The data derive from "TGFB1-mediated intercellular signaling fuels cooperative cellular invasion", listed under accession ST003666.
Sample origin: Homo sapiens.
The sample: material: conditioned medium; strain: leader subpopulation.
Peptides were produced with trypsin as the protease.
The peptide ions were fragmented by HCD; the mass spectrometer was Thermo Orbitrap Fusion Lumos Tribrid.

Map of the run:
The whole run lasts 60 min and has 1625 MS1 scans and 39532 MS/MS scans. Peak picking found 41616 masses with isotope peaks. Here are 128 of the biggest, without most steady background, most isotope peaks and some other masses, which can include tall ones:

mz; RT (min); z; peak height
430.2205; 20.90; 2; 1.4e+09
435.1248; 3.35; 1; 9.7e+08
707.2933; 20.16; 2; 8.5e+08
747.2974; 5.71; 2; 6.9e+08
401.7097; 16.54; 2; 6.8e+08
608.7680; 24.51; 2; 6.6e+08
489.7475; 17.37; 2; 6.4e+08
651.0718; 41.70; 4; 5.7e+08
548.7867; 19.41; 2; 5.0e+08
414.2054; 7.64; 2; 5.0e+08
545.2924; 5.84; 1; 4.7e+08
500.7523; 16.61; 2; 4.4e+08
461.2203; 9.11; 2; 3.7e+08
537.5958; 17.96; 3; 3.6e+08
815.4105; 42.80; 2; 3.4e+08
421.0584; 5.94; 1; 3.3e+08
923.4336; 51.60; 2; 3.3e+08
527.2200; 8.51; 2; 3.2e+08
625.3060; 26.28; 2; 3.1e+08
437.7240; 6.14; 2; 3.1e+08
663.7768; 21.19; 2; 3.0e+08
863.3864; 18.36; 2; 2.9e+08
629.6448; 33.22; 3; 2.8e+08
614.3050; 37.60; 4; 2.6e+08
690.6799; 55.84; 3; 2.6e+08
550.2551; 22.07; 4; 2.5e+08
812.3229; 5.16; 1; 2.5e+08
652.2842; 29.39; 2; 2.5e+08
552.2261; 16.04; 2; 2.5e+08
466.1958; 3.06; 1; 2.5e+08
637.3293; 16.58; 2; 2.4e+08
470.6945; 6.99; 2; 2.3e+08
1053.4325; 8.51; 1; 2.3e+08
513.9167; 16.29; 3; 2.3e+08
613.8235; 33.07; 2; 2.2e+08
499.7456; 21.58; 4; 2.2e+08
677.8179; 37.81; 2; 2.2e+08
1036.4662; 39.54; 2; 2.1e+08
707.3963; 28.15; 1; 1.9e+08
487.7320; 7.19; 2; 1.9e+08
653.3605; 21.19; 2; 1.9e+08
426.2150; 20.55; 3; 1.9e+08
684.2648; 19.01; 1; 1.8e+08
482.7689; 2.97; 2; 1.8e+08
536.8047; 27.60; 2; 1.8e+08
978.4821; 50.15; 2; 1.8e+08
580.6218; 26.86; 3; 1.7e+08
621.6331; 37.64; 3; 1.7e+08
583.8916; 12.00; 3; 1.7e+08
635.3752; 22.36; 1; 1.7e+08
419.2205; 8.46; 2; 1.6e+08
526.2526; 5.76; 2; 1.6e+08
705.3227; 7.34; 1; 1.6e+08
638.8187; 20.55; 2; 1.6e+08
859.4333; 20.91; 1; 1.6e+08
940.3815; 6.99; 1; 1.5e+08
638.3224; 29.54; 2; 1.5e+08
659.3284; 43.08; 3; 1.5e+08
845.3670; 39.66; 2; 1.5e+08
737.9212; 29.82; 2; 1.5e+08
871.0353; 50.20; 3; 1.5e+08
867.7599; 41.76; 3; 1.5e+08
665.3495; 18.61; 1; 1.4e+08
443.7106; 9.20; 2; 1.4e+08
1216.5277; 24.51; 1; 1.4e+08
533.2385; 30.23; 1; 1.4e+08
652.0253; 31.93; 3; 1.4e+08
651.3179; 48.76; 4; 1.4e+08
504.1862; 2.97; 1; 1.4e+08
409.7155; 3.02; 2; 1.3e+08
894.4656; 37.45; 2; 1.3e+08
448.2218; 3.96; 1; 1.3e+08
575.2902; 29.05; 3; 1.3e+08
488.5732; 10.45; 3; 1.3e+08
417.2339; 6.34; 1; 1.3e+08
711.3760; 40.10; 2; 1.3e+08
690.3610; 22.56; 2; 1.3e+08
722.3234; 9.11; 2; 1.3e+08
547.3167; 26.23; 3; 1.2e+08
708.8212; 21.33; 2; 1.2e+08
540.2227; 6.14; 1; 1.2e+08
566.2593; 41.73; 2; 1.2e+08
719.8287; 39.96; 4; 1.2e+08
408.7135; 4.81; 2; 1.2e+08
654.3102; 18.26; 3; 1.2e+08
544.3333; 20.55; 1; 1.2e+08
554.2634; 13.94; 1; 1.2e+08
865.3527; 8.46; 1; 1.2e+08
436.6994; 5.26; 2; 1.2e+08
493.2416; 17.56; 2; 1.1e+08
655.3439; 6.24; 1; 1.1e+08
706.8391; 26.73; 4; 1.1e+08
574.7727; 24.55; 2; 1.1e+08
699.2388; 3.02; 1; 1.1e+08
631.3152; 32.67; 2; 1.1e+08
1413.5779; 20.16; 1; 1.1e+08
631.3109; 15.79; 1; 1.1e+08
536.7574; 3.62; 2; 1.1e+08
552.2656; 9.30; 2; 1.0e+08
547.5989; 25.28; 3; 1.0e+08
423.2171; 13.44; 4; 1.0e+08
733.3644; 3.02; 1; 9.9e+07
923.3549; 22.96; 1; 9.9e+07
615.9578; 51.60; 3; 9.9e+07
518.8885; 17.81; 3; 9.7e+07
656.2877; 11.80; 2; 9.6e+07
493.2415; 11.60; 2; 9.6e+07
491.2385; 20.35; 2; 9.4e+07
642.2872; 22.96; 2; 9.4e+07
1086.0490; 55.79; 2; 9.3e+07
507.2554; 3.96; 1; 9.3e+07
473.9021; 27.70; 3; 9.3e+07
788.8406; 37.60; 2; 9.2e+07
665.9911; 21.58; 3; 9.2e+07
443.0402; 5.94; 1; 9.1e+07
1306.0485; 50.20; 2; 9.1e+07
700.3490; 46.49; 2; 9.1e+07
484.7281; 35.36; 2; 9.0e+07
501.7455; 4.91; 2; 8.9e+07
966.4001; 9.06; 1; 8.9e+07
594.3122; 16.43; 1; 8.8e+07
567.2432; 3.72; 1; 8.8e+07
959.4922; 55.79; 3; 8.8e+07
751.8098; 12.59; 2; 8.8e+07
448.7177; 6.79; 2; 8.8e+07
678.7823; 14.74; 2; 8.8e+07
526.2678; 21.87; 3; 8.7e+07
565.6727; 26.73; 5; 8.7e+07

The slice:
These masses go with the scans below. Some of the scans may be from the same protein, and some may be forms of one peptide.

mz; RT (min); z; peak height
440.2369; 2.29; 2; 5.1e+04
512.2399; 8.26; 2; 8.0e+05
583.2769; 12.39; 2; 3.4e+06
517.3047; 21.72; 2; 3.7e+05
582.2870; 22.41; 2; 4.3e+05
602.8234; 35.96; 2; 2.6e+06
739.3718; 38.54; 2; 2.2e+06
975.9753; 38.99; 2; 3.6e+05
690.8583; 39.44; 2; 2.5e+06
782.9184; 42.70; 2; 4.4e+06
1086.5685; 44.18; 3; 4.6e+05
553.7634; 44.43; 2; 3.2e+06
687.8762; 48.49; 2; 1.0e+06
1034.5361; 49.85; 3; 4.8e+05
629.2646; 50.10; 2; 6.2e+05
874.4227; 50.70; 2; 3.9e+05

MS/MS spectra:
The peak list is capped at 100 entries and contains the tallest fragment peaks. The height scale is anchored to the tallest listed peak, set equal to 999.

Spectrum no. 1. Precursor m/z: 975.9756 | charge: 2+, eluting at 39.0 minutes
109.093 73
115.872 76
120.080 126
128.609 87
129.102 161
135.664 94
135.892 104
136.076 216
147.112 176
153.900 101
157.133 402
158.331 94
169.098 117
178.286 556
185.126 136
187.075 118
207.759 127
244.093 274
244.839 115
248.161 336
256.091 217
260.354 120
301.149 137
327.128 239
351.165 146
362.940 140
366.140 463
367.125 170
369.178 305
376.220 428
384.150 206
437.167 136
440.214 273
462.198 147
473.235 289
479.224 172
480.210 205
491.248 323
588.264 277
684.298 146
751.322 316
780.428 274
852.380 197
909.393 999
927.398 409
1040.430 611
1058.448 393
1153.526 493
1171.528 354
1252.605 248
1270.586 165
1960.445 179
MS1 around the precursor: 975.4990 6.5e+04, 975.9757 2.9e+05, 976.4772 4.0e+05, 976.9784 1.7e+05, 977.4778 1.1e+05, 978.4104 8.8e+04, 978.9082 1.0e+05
Call: not identified

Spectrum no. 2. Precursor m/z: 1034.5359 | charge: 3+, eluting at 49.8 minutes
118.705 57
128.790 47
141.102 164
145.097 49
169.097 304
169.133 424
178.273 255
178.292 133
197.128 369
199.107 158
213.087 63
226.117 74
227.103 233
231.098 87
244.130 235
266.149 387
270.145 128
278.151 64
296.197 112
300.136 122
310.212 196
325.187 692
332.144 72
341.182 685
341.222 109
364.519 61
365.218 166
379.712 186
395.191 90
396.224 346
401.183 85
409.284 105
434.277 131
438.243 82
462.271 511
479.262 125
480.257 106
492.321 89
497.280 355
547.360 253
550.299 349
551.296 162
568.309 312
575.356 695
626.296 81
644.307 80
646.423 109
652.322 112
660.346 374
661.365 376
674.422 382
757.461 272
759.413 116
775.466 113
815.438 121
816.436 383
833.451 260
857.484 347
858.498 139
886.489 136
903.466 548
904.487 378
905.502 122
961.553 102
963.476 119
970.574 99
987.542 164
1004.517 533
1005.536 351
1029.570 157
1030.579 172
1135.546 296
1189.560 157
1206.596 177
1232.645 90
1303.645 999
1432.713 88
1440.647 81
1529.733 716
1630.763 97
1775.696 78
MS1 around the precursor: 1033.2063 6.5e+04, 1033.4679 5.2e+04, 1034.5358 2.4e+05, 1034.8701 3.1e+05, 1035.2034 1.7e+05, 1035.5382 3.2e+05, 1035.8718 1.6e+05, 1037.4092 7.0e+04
Call: TAPVQAPPAPVIVTETPEPAMTSGVYRPPGA
Est. probability: 99%
Runners-up: none
From: Protein CDV3 homolog (CDV3, Q9UKY7)
Ion assignments: 141.102 = internal AP-CO; 145.097 = a2; 169.097 = internal AP; 169.133 = internal PV-CO; 197.128 = internal PV; 199.107 = internal TP; 213.087 = internal TE-H2O; 226.117 = y3-H2O; 227.103 = internal PE; 231.098 = internal TE; 244.130 = y3; 266.149 = internal APP; 270.145 = b3; 300.136 = internal PAM; 310.212 = internal PVI; 325.187 = internal PVQ; 332.144 = internal TET; 341.182 = y4; 365.218 = internal PAPV; 395.191 = internal PEPA; 396.224 = internal APVQ; 401.183 = internal PAMT; 409.284 = internal PVIV; 462.271 = internal PPAPV; 479.262 = b5-H2O; 480.257 = y5-NH3; 550.299 = b6-H2O; 568.309 = b6; 575.356 = internal PPAPVI; 652.322 = y13++; 660.346 = y6; 759.413 = y7; 815.438 = b9-H2O; 816.436 = y8; 833.451 = b9; 903.466 = y9; 1004.517 = y10; 1029.570 = b11; 1030.579 = b11 isotope; 1135.546 = y11; 1189.560 = y12-NH3; 1206.596 = y12; 1303.645 = y13; 1529.733 = y15

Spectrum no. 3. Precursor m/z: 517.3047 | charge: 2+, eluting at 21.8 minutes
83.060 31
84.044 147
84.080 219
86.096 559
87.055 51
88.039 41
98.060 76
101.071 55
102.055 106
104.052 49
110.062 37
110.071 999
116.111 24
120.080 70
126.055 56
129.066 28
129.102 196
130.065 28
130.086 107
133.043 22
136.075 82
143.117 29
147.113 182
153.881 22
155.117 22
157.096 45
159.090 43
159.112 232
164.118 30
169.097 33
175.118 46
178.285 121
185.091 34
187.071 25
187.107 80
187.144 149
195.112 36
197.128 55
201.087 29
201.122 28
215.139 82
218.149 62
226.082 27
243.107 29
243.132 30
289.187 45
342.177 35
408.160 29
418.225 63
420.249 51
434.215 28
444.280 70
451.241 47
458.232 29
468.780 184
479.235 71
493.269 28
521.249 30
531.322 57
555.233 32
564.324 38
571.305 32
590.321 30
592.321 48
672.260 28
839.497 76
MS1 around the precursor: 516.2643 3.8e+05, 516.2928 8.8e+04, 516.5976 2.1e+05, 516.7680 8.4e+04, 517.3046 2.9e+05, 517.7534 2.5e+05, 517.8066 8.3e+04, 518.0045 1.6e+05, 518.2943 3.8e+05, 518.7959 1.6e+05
Call: PPPANLPSLK
Est. probability: 50%
Runners-up: none
From: Protein PRRC2A (PRRC2A, P48634) (or a close relative), if the peptide is right
Ion assignments: 84.080 = immonium K-NH3; 86.096 = immonium L/I; 87.055 = immonium N; 129.102 = y1-H2O; 130.086 = y1-NH3; 147.113 = y1; 195.112 = b2; 420.249 = y8++; 444.280 = y4; 468.780 = y9++; 839.497 = y8

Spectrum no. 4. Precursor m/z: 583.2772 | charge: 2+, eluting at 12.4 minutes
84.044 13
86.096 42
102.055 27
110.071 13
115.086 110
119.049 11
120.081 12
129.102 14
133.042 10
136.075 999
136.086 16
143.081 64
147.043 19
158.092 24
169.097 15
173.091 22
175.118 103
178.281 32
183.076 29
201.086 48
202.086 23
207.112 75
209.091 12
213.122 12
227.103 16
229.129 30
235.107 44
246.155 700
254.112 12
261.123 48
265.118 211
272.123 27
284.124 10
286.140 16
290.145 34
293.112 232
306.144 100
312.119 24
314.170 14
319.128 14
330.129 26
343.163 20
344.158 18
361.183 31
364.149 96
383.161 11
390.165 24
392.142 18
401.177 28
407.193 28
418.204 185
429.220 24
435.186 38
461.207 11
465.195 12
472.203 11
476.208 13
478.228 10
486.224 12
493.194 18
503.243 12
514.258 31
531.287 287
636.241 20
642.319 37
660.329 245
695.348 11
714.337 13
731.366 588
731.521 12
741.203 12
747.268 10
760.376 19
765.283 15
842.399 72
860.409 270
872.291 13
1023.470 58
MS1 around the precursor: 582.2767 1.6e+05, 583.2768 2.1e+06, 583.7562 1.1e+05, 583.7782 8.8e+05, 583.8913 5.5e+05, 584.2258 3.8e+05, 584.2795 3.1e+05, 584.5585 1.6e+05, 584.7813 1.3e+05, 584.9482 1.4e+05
Call: AAYEAELGDAR
Est. probability: 99%
Runners-up: none
From: Prelamin-A/C (LMNA, P02545)
Ion assignments: 84.044 = immonium E-H2O; 86.096 = immonium L/I; 102.055 = immonium E; 115.086 = a2; 136.075 = immonium Y; 143.081 = b2; 158.092 = y1-NH3; 173.091 = internal EA-CO; 175.118 = y1; 183.076 = internal EA-H2O; 201.086 = internal EA; 207.112 = internal AY-CO; 229.129 = y2-NH3; 235.107 = internal AY; 246.155 = y2; 265.118 = internal YE-CO; 286.140 = internal LGD; 293.112 = internal YE; 306.144 = b3; 312.119 = internal EAE-H2O; 314.170 = internal AEL; 330.129 = internal EAE; 344.158 = y3-NH3; 361.183 = y3; 364.149 = internal AYE; 401.177 = y4-NH3; 407.193 = a4; 418.204 = y4; 435.186 = b4; 493.194 = internal YEAE; 514.258 = y5-NH3; 531.287 = y5; 642.319 = y6-H2O; 660.329 = y6; 714.337 = y7-NH3; 731.366 = y7; 842.399 = y8-H2O; 860.409 = y8; 1023.470 = y9

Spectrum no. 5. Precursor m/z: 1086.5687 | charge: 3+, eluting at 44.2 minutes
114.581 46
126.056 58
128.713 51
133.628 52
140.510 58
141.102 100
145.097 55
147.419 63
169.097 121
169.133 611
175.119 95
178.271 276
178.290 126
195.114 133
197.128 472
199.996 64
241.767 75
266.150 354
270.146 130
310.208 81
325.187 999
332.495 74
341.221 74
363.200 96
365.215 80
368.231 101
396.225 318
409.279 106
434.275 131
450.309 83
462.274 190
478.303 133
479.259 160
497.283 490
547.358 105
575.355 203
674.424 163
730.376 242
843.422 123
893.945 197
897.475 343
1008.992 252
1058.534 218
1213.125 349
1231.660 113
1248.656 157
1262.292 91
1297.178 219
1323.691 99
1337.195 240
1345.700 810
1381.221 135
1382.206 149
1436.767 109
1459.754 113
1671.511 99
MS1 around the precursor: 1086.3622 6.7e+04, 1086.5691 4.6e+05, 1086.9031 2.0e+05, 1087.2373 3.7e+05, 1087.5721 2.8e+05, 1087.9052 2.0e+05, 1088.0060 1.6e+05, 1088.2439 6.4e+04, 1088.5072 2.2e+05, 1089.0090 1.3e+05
Relative to scan 2, the neutral mass is about 156.10 Da heavier. Shared peaks include scan 2's b3. Moved by the same mass, divided by the ion's charge: that scan's y4 to 497.283 (y5 here), y13 to 1459.754 (y14 here), y13++ to 730.376 (y14++ here).
Call: TAPVQAPPAPVIVTETPEPAMTSGVYRPPGAR
Est. probability: 90%
Runners-up: none
From: Protein CDV3 homolog (CDV3, Q9UKY7)
Ion assignments: 145.097 = a2; 175.119 = y1; 266.150 = internal APP; 270.146 = b3; 325.187 = internal PVQ; 363.200 = internal PPAP; 396.225 = internal APVQ; 409.279 = internal PVIV; 462.274 = internal PPAPV; 478.303 = internal PAPVI; 479.259 = b5-H2O; 497.283 = y5; 575.355 = internal PPAPVI; 730.376 = y14++; 843.422 = y16++; 893.945 = y17++; 1008.992 = y19++; 1058.534 = y20++; 1213.125 = y23++; 1248.656 = y24++; 1297.178 = y25++; 1337.195 = y26-NH3++; 1345.700 = y26++; 1381.221 = b27++; 1459.754 = y14

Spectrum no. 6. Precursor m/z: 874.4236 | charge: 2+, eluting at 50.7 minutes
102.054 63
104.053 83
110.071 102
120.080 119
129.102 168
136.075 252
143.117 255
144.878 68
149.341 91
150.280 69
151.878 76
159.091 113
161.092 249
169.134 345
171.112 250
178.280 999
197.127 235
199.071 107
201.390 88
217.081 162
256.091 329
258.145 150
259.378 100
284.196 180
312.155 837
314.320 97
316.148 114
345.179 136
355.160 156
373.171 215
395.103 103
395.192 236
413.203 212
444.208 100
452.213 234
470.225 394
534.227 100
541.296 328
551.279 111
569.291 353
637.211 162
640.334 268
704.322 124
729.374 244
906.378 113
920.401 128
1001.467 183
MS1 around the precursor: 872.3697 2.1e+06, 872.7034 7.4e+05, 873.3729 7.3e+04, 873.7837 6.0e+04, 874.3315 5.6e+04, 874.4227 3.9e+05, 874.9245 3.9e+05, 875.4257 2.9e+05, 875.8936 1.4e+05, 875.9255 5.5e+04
Call: GLLSDSMTDVPVDTGVAA
Est. probability: 85%
Runners-up: none
From: Tumor protein D54 (TPD52L2, O43399)
Ion assignments: 104.053 = immonium M; 143.117 = a2; 161.092 = y2; 171.112 = b2; 284.196 = b3; 704.322 = b7; 729.374 = y8; 920.401 = b9; 1001.467 = b10-H2O

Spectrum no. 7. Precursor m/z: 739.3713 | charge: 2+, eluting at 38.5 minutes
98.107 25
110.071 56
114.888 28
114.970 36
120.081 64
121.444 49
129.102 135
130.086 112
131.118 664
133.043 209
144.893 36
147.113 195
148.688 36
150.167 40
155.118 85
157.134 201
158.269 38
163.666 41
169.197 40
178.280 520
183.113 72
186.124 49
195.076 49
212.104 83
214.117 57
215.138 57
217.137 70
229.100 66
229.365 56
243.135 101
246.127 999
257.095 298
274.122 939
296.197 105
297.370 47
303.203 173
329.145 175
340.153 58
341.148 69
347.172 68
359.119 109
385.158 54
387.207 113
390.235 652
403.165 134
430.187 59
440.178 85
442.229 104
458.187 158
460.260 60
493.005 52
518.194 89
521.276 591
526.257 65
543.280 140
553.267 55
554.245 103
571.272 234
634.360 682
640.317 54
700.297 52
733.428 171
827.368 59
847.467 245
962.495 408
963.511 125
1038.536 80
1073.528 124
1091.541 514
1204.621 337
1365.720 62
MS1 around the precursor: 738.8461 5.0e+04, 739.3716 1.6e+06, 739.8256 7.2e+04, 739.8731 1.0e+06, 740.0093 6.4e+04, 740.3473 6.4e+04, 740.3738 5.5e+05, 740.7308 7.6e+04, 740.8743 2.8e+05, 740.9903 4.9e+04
Call: IC[+57.0215]LEDNVLMSGVK
Est. probability: 99%
Runners-up: none
From: Protein FAM3C (FAM3C, Q92520)
Ion assignments: 129.102 = y1-H2O; 130.086 = y1-NH3; 133.043 = immonium C(cam); 147.113 = y1; 186.124 = internal NV-CO; 214.117 = internal NV; 215.138 = internal LE-CO; 243.135 = internal LE; 246.127 = a2; 274.122 = b2; 303.203 = y3; 329.145 = internal DNV; 359.119 = internal EDN; 387.207 = b3; 390.235 = y4; 403.165 = internal C[+57.0215]LE; 442.229 = internal DNVL; 458.187 = internal EDNV; 518.194 = internal C[+57.0215]LED; 521.276 = y5; 634.360 = y6; 733.428 = y7; 827.368 = b7-NH3; 847.467 = y8; 962.495 = y9; 1073.528 = y10-H2O; 1091.541 = y10; 1204.621 = y11

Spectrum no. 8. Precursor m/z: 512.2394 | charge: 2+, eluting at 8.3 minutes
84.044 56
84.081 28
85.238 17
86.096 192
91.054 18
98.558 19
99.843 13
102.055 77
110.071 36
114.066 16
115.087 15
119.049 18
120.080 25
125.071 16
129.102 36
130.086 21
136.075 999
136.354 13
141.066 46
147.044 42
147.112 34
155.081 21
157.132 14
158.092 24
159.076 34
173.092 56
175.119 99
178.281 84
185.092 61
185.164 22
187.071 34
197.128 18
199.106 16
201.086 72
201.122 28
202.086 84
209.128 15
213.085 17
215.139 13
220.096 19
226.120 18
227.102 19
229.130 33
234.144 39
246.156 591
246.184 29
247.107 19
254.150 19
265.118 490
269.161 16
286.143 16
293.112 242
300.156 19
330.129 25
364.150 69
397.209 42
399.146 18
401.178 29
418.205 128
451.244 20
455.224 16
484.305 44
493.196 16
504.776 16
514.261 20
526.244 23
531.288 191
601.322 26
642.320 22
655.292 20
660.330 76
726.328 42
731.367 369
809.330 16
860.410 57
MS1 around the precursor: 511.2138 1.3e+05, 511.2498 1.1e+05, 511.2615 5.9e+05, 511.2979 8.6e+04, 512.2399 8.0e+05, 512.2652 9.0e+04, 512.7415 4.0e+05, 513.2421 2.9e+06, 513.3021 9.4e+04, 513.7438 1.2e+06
Compared with scan 4, this peptide measures about 142.08 Da lighter. Shared peaks include scan 4's y1, y2, y4, y5, y6, y7 and y8. Shifted by that mass: scan 4's b4 to 293.112 (b2 here).
Call: YEAELGDAR
Est. probability: 99%
Runners-up: none
From: Prelamin-A/C (LMNA, P02545)
Ion assignments: 84.044 = immonium E-H2O; 86.096 = immonium L/I; 102.055 = immonium E; 136.075 = immonium Y; 158.092 = y1-NH3; 159.076 = internal DA-CO; 173.092 = internal EA-CO; 175.119 = y1; 187.071 = internal DA; 201.086 = internal EA; 229.130 = y2-NH3; 246.156 = y2; 265.118 = a2; 293.112 = b2; 300.156 = internal ELG; 330.129 = internal EAE; 364.150 = b3; 401.178 = y4-NH3; 418.205 = y4; 493.196 = b4; 514.261 = y5-NH3; 531.288 = y5; 642.320 = y6-H2O; 660.330 = y6; 731.367 = y7; 860.410 = y8

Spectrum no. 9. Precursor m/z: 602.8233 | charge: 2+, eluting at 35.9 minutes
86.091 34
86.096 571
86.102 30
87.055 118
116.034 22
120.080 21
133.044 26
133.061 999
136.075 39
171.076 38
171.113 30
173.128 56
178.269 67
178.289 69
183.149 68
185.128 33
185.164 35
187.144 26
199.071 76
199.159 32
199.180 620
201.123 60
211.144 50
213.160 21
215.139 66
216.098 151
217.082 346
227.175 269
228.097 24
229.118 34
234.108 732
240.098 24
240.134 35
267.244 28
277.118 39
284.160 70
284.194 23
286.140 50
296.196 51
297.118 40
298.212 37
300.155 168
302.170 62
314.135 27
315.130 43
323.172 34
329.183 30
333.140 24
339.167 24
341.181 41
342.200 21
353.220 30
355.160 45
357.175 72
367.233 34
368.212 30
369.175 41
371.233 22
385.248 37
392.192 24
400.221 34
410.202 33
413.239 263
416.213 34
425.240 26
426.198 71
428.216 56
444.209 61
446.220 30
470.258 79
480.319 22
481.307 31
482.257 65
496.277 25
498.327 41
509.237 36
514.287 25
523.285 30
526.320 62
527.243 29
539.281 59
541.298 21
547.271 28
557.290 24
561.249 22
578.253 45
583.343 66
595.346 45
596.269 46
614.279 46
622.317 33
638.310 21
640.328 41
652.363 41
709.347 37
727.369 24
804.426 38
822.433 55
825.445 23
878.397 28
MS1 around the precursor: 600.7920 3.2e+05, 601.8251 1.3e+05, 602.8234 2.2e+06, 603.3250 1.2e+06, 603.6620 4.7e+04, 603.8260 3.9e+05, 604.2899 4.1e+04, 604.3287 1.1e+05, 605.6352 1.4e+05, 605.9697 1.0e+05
Call: LIADLGSTSITN
Est. probability: 99%
Runners-up: none
From: Protein FAM3C (FAM3C, Q92520)
Ion assignments: 86.096 = immonium L/I; 87.055 = immonium N; 116.034 = y1-NH3; 133.061 = y1; 171.113 = internal LG; 173.128 = internal SI-CO; 185.128 = internal IA; 187.144 = internal IT-CO; 199.180 = a2; 201.123 = internal SI; 215.139 = internal IT; 216.098 = y2-H2O; 217.082 = y2-NH3; 227.175 = b2; 229.118 = internal DL; 234.108 = y2; 284.160 = internal TSI-H2O; 286.140 = internal DLG; 298.212 = b3; 300.155 = internal IAD; 302.170 = internal TSI; 329.183 = y3-H2O; 333.140 = internal GSTS; 357.175 = internal ADLG; 413.239 = b4; 416.213 = y4-H2O; 498.327 = a5; 526.320 = b5; 583.343 = b6; 652.363 = b7-H2O

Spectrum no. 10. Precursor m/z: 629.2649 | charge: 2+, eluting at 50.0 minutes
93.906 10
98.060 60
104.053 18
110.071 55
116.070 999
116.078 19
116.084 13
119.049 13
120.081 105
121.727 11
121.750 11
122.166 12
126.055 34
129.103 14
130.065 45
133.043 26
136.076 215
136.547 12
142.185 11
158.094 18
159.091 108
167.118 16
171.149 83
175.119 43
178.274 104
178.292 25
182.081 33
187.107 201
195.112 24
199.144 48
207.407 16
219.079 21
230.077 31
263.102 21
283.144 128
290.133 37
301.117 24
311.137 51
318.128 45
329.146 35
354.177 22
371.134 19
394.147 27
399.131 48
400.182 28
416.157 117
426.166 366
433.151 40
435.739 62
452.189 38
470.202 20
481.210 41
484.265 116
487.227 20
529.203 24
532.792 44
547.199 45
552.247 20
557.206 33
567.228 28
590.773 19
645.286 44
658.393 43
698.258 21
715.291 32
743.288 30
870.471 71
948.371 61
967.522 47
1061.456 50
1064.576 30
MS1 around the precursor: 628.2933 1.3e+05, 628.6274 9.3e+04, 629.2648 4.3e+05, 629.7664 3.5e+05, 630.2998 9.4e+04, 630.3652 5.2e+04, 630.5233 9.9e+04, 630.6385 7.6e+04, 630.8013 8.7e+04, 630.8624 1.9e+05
Call: YFDMWGGDVAP
Est. probability: 99%
Runners-up: none
From: Protein FAM3C (FAM3C, Q92520)
Ion assignments: 98.060 = y1-H2O; 104.053 = immonium M; 116.070 = y1; 120.081 = immonium F; 136.076 = immonium Y; 159.091 = immonium W; 187.107 = y2; 230.077 = internal GGD; 263.102 = internal FD; 283.144 = a2; 290.133 = internal MW-CO; 311.137 = b2; 318.128 = internal MW; 329.146 = internal GGDV; 416.157 = internal WGGD; 426.166 = b3; 433.151 = internal DMW; 557.206 = b4; 715.291 = a5; 743.288 = b5

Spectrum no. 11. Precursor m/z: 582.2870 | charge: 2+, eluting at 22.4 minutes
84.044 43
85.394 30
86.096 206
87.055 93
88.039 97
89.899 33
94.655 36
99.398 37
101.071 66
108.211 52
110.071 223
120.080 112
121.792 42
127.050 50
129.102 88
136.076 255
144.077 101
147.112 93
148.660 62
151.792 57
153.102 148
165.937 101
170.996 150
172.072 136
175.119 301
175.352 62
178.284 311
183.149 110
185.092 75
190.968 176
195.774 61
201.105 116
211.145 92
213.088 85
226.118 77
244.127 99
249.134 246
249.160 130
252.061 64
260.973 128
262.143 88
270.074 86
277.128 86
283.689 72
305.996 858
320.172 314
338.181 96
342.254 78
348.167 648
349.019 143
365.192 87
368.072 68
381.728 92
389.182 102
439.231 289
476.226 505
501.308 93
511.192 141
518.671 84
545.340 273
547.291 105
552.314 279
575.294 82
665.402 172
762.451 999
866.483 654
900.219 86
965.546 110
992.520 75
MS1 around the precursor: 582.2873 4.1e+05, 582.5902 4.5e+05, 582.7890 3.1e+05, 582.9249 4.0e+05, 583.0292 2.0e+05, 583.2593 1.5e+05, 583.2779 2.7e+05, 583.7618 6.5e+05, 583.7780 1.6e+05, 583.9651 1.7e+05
Call: NGDDPLLTYR
Est. probability: 99%
Runners-up: none
From: Prelamin-A/C (LMNA, P02545)
Ion assignments: 86.096 = immonium L/I; 87.055 = a1; 88.039 = immonium D; 136.076 = immonium Y; 144.077 = a2; 172.072 = b2; 175.119 = y1; 270.074 = b3-NH3; 320.172 = y2-H2O; 338.181 = y2; 381.728 = y6++; 439.231 = y3; 552.314 = y4; 665.402 = y5; 762.451 = y6

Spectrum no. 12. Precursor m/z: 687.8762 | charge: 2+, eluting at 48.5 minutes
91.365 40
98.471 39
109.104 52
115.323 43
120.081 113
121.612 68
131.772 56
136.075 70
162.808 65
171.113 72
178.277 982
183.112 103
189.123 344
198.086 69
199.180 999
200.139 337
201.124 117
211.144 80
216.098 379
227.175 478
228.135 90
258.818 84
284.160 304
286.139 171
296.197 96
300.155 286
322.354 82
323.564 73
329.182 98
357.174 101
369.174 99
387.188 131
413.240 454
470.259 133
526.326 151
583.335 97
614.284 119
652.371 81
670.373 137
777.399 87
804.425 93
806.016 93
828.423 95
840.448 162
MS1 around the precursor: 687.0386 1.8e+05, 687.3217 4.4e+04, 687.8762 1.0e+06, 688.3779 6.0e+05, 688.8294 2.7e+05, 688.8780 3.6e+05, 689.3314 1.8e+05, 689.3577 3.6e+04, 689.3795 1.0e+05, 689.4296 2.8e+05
Relative to scan 9, the neutral mass is about 170.11 Da heavier. Recurring here: scan 9's b2, b4, b5 and b6.
Call: LIADLGSTSITNLG
Est. probability: 90%
Runners-up: none
From: Protein FAM3C (FAM3C, Q92520)
Ion assignments: 171.113 = y2-H2O; 183.112 = internal SI-H2O; 189.123 = y2; 198.086 = internal TN-H2O; 199.180 = a2; 200.139 = internal NL-CO; 201.124 = internal SI; 216.098 = internal TN; 227.175 = b2; 228.135 = internal NL; 286.139 = y3-NH3; 300.155 = internal IAD; 329.182 = internal ITN; 357.174 = internal ADLG; 387.188 = y4-NH3; 413.240 = b4; 526.326 = b5; 583.335 = b6; 652.371 = b7-H2O; 670.373 = b7; 840.448 = b9-H2O

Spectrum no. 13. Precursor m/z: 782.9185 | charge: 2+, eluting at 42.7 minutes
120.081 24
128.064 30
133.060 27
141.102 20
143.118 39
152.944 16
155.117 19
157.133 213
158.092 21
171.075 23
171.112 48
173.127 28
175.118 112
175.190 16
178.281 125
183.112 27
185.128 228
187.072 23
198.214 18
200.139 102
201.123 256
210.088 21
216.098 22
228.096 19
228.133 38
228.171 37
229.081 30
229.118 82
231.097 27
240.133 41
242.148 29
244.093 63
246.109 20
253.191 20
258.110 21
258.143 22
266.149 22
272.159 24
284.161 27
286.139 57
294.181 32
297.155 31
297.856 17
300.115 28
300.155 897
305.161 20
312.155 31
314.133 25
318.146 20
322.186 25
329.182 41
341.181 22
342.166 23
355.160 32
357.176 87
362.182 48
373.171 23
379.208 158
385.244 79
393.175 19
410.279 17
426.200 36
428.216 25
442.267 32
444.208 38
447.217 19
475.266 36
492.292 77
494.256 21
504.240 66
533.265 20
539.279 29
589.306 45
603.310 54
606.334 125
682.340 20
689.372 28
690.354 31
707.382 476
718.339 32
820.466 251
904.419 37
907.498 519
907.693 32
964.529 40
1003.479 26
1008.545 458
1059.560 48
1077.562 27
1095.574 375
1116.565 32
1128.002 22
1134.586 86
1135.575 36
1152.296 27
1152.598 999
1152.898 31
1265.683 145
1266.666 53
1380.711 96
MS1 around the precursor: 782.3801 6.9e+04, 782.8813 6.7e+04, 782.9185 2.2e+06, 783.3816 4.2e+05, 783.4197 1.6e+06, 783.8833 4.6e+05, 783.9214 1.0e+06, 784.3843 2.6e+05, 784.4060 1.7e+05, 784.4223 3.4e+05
Call: IADLGSTSITNLGFR
Est. probability: 99%
Runners-up: none
From: Protein FAM3C (FAM3C, Q92520)
Ion assignments: 120.081 = immonium F; 143.118 = internal LG-CO; 157.133 = a2; 158.092 = y1-NH3; 171.112 = internal LG; 173.127 = internal SI-CO; 175.118 = y1; 183.112 = internal SI-H2O; 185.128 = b2; 187.072 = internal AD; 200.139 = internal NL-CO; 201.123 = internal SI; 216.098 = internal TN; 228.096 = internal GST-H2O; 228.133 = internal NL; 229.118 = internal DL; 240.133 = internal LGS-H2O; 246.109 = internal GST; 258.143 = internal LGS; 272.159 = a3; 286.139 = internal DLG; 300.155 = b3; 305.161 = y2-NH3; 322.186 = y2; 329.182 = internal ITN; 357.176 = internal ADLG; 362.182 = y3-NH3; 373.171 = internal DLGS; 379.208 = y3; 442.267 = internal ITNL; 475.266 = y4-NH3; 492.292 = y4; 539.279 = b6-H2O; 589.306 = y5-NH3; 606.334 = y5; 682.340 = y13-NH3++; 689.372 = y6-H2O; 690.354 = y6-NH3; 707.382 = y6; 820.466 = y7; 907.498 = y8; 1008.545 = y9; 1077.562 = y10-H2O; 1095.574 = y10; 1134.586 = y11-H2O; 1135.575 = y11-NH3; 1152.598 = y11; 1265.683 = y12; 1380.711 = y13

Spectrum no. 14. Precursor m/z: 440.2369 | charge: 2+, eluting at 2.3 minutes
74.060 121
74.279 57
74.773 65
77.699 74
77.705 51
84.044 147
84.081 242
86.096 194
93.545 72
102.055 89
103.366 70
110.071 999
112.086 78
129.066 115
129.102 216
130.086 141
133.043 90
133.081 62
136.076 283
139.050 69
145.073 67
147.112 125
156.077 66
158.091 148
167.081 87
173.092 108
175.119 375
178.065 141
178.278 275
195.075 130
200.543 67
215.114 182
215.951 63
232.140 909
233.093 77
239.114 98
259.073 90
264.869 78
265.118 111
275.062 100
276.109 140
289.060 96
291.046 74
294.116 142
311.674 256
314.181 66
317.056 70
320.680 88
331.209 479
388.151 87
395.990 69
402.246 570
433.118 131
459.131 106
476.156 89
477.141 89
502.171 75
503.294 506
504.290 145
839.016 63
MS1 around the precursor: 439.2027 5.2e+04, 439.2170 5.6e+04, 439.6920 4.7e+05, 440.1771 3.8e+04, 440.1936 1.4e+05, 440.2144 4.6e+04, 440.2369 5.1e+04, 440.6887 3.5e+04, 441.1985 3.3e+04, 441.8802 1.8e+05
Call: TYNVAVGR
Est. probability: 98%
Runners-up: none
From: Profilin-2 (PFN2, P35080)
Ion assignments: 74.060 = a1; 112.086 = immonium R-NH3; 136.076 = immonium Y; 158.091 = y1-NH3; 175.119 = y1; 215.114 = y2-NH3; 232.140 = y2; 265.118 = b2; 314.181 = y3-NH3; 331.209 = y3; 402.246 = y4

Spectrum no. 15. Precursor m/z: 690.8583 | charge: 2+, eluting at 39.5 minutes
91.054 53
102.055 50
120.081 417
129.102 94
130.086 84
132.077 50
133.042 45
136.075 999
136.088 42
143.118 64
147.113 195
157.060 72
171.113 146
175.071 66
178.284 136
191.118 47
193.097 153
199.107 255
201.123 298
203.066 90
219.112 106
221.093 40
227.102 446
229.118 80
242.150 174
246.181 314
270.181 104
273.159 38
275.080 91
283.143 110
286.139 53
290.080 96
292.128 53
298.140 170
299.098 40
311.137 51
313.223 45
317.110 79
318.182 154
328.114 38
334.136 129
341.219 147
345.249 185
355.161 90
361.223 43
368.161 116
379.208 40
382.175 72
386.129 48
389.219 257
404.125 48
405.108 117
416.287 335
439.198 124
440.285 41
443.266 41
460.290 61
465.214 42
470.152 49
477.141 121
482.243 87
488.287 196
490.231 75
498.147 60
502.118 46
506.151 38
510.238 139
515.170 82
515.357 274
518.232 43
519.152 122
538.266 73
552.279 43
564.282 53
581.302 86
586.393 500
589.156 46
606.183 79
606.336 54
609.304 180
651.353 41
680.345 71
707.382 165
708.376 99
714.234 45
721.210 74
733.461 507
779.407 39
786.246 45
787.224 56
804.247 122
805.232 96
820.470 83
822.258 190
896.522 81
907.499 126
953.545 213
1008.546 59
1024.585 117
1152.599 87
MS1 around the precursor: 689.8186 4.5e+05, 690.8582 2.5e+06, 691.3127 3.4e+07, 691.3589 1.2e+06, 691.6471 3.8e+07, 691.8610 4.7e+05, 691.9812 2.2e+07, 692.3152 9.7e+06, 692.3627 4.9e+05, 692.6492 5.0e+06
Relative to scan 13, the neutral mass is about 184.12 Da lighter. The peaks in common include scan 13's y3, y5, y6, y7, y8, y9 and y11.
Call: DLGSTSITNLGFR
Est. probability: 90%
Runners-up: none
From: Protein FAM3C (FAM3C, Q92520)
Ion assignments: 120.081 = immonium F; 201.123 = a2; 229.118 = b2; 286.139 = b3; 355.161 = b4-H2O; 379.208 = y3; 606.336 = y5; 707.382 = y6; 820.470 = y7; 907.499 = y8; 1008.546 = y9; 1152.599 = y11

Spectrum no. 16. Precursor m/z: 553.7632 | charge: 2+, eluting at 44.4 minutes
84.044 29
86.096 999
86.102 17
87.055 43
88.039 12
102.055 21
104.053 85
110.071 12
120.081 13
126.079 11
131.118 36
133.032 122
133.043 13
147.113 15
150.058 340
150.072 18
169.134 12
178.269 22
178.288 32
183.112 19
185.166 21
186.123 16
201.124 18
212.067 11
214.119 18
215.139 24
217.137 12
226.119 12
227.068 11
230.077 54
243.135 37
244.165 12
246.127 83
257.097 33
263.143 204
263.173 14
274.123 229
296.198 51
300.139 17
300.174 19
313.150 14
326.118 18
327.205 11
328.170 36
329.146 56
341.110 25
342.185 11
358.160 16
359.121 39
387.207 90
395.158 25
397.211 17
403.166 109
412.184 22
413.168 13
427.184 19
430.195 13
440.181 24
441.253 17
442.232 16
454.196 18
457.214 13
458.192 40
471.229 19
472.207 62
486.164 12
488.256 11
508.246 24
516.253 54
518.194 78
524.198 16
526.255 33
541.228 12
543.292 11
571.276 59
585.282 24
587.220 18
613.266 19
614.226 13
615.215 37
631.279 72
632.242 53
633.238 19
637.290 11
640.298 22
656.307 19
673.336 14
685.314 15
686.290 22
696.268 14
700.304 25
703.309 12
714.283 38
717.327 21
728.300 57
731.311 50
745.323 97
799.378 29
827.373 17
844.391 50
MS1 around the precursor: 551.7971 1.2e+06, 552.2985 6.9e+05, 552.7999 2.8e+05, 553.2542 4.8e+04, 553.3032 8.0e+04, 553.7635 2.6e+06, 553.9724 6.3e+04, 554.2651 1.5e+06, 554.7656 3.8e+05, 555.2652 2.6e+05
Against scan 7, the neutral mass is about 371.22 Da lighter. The peaks in common include scan 7's b2 and b3. Moved by the same mass: that scan's y5 to 150.058 (y1 here), y6 to 263.143 (y2 here).
Call: IC[+57.0215]LEDNVLM
Est. probability: 99%
Runners-up: none
From: Protein FAM3C (FAM3C, Q92520)
Ion assignments: 84.044 = immonium E-H2O; 86.096 = immonium L/I; 87.055 = immonium N; 88.039 = immonium D; 102.055 = immonium E; 104.053 = immonium M; 133.043 = immonium C(cam); 150.058 = y1; 186.123 = internal NV-CO; 214.119 = internal NV; 215.139 = internal LE-CO; 230.077 = internal DN; 243.135 = internal LE; 246.127 = a2; 263.143 = y2; 274.123 = b2; 327.205 = internal NVL; 329.146 = internal DNV; 341.110 = internal EDN-H2O; 358.160 = internal LED; 359.121 = internal EDN; 387.207 = b3; 403.166 = internal C[+57.0215]LE; 442.232 = internal DNVL; 458.192 = internal EDNV; 472.207 = internal LEDN; 488.256 = a4; 516.253 = b4; 518.194 = internal C[+57.0215]LED; 613.266 = b5-H2O; 631.279 = b5; 703.309 = y6-NH3; 717.327 = a6; 728.300 = b6-NH3; 745.323 = b6; 827.373 = b7-NH3; 844.391 = b7

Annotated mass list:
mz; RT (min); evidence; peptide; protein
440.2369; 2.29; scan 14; TYNVAVGR; PFN2
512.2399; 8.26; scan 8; YEAELGDAR; LMNA
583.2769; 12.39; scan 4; AAYEAELGDAR; LMNA
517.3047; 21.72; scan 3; PPPANLPSLK (uncertain); PRRC2A (or a close relative), if the peptide is right
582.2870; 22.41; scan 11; NGDDPLLTYR; LMNA
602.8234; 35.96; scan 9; LIADLGSTSITN; FAM3C
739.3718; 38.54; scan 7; IC[+57.0215]LEDNVLMSGVK; FAM3C
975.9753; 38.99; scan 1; unknown; -
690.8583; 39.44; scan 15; DLGSTSITNLGFR; FAM3C
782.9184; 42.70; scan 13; IADLGSTSITNLGFR; FAM3C
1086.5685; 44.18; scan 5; TAPVQAPPAPVIVTETPEPAMTSGVYRPPGAR; CDV3
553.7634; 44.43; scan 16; IC[+57.0215]LEDNVLM; FAM3C
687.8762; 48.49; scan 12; LIADLGSTSITNLG; FAM3C
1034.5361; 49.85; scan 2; TAPVQAPPAPVIVTETPEPAMTSGVYRPPGA; CDV3
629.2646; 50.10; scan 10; YFDMWGGDVAP; FAM3C
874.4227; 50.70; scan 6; GLLSDSMTDVPVDTGVAA; TPD52L2

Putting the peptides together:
- Scans 2 and 5: 2 peptides of Protein CDV3 homolog (CDV3, Q9UKY7). These scans cover residues 144-175 of its 258 residues.
- Scans 4, 8 and 11: 3 peptides of Prelamin-A/C (LMNA, P02545). These scans cover residues 79-89 and 473-482 of its 664 residues.
- Scans 7, 9, 10, 12, 13, 15 and 16: 7 peptides of Protein FAM3C (FAM3C, Q92520). These scans cover residues 85-97, 121-131 and 164-179 of its 227 residues.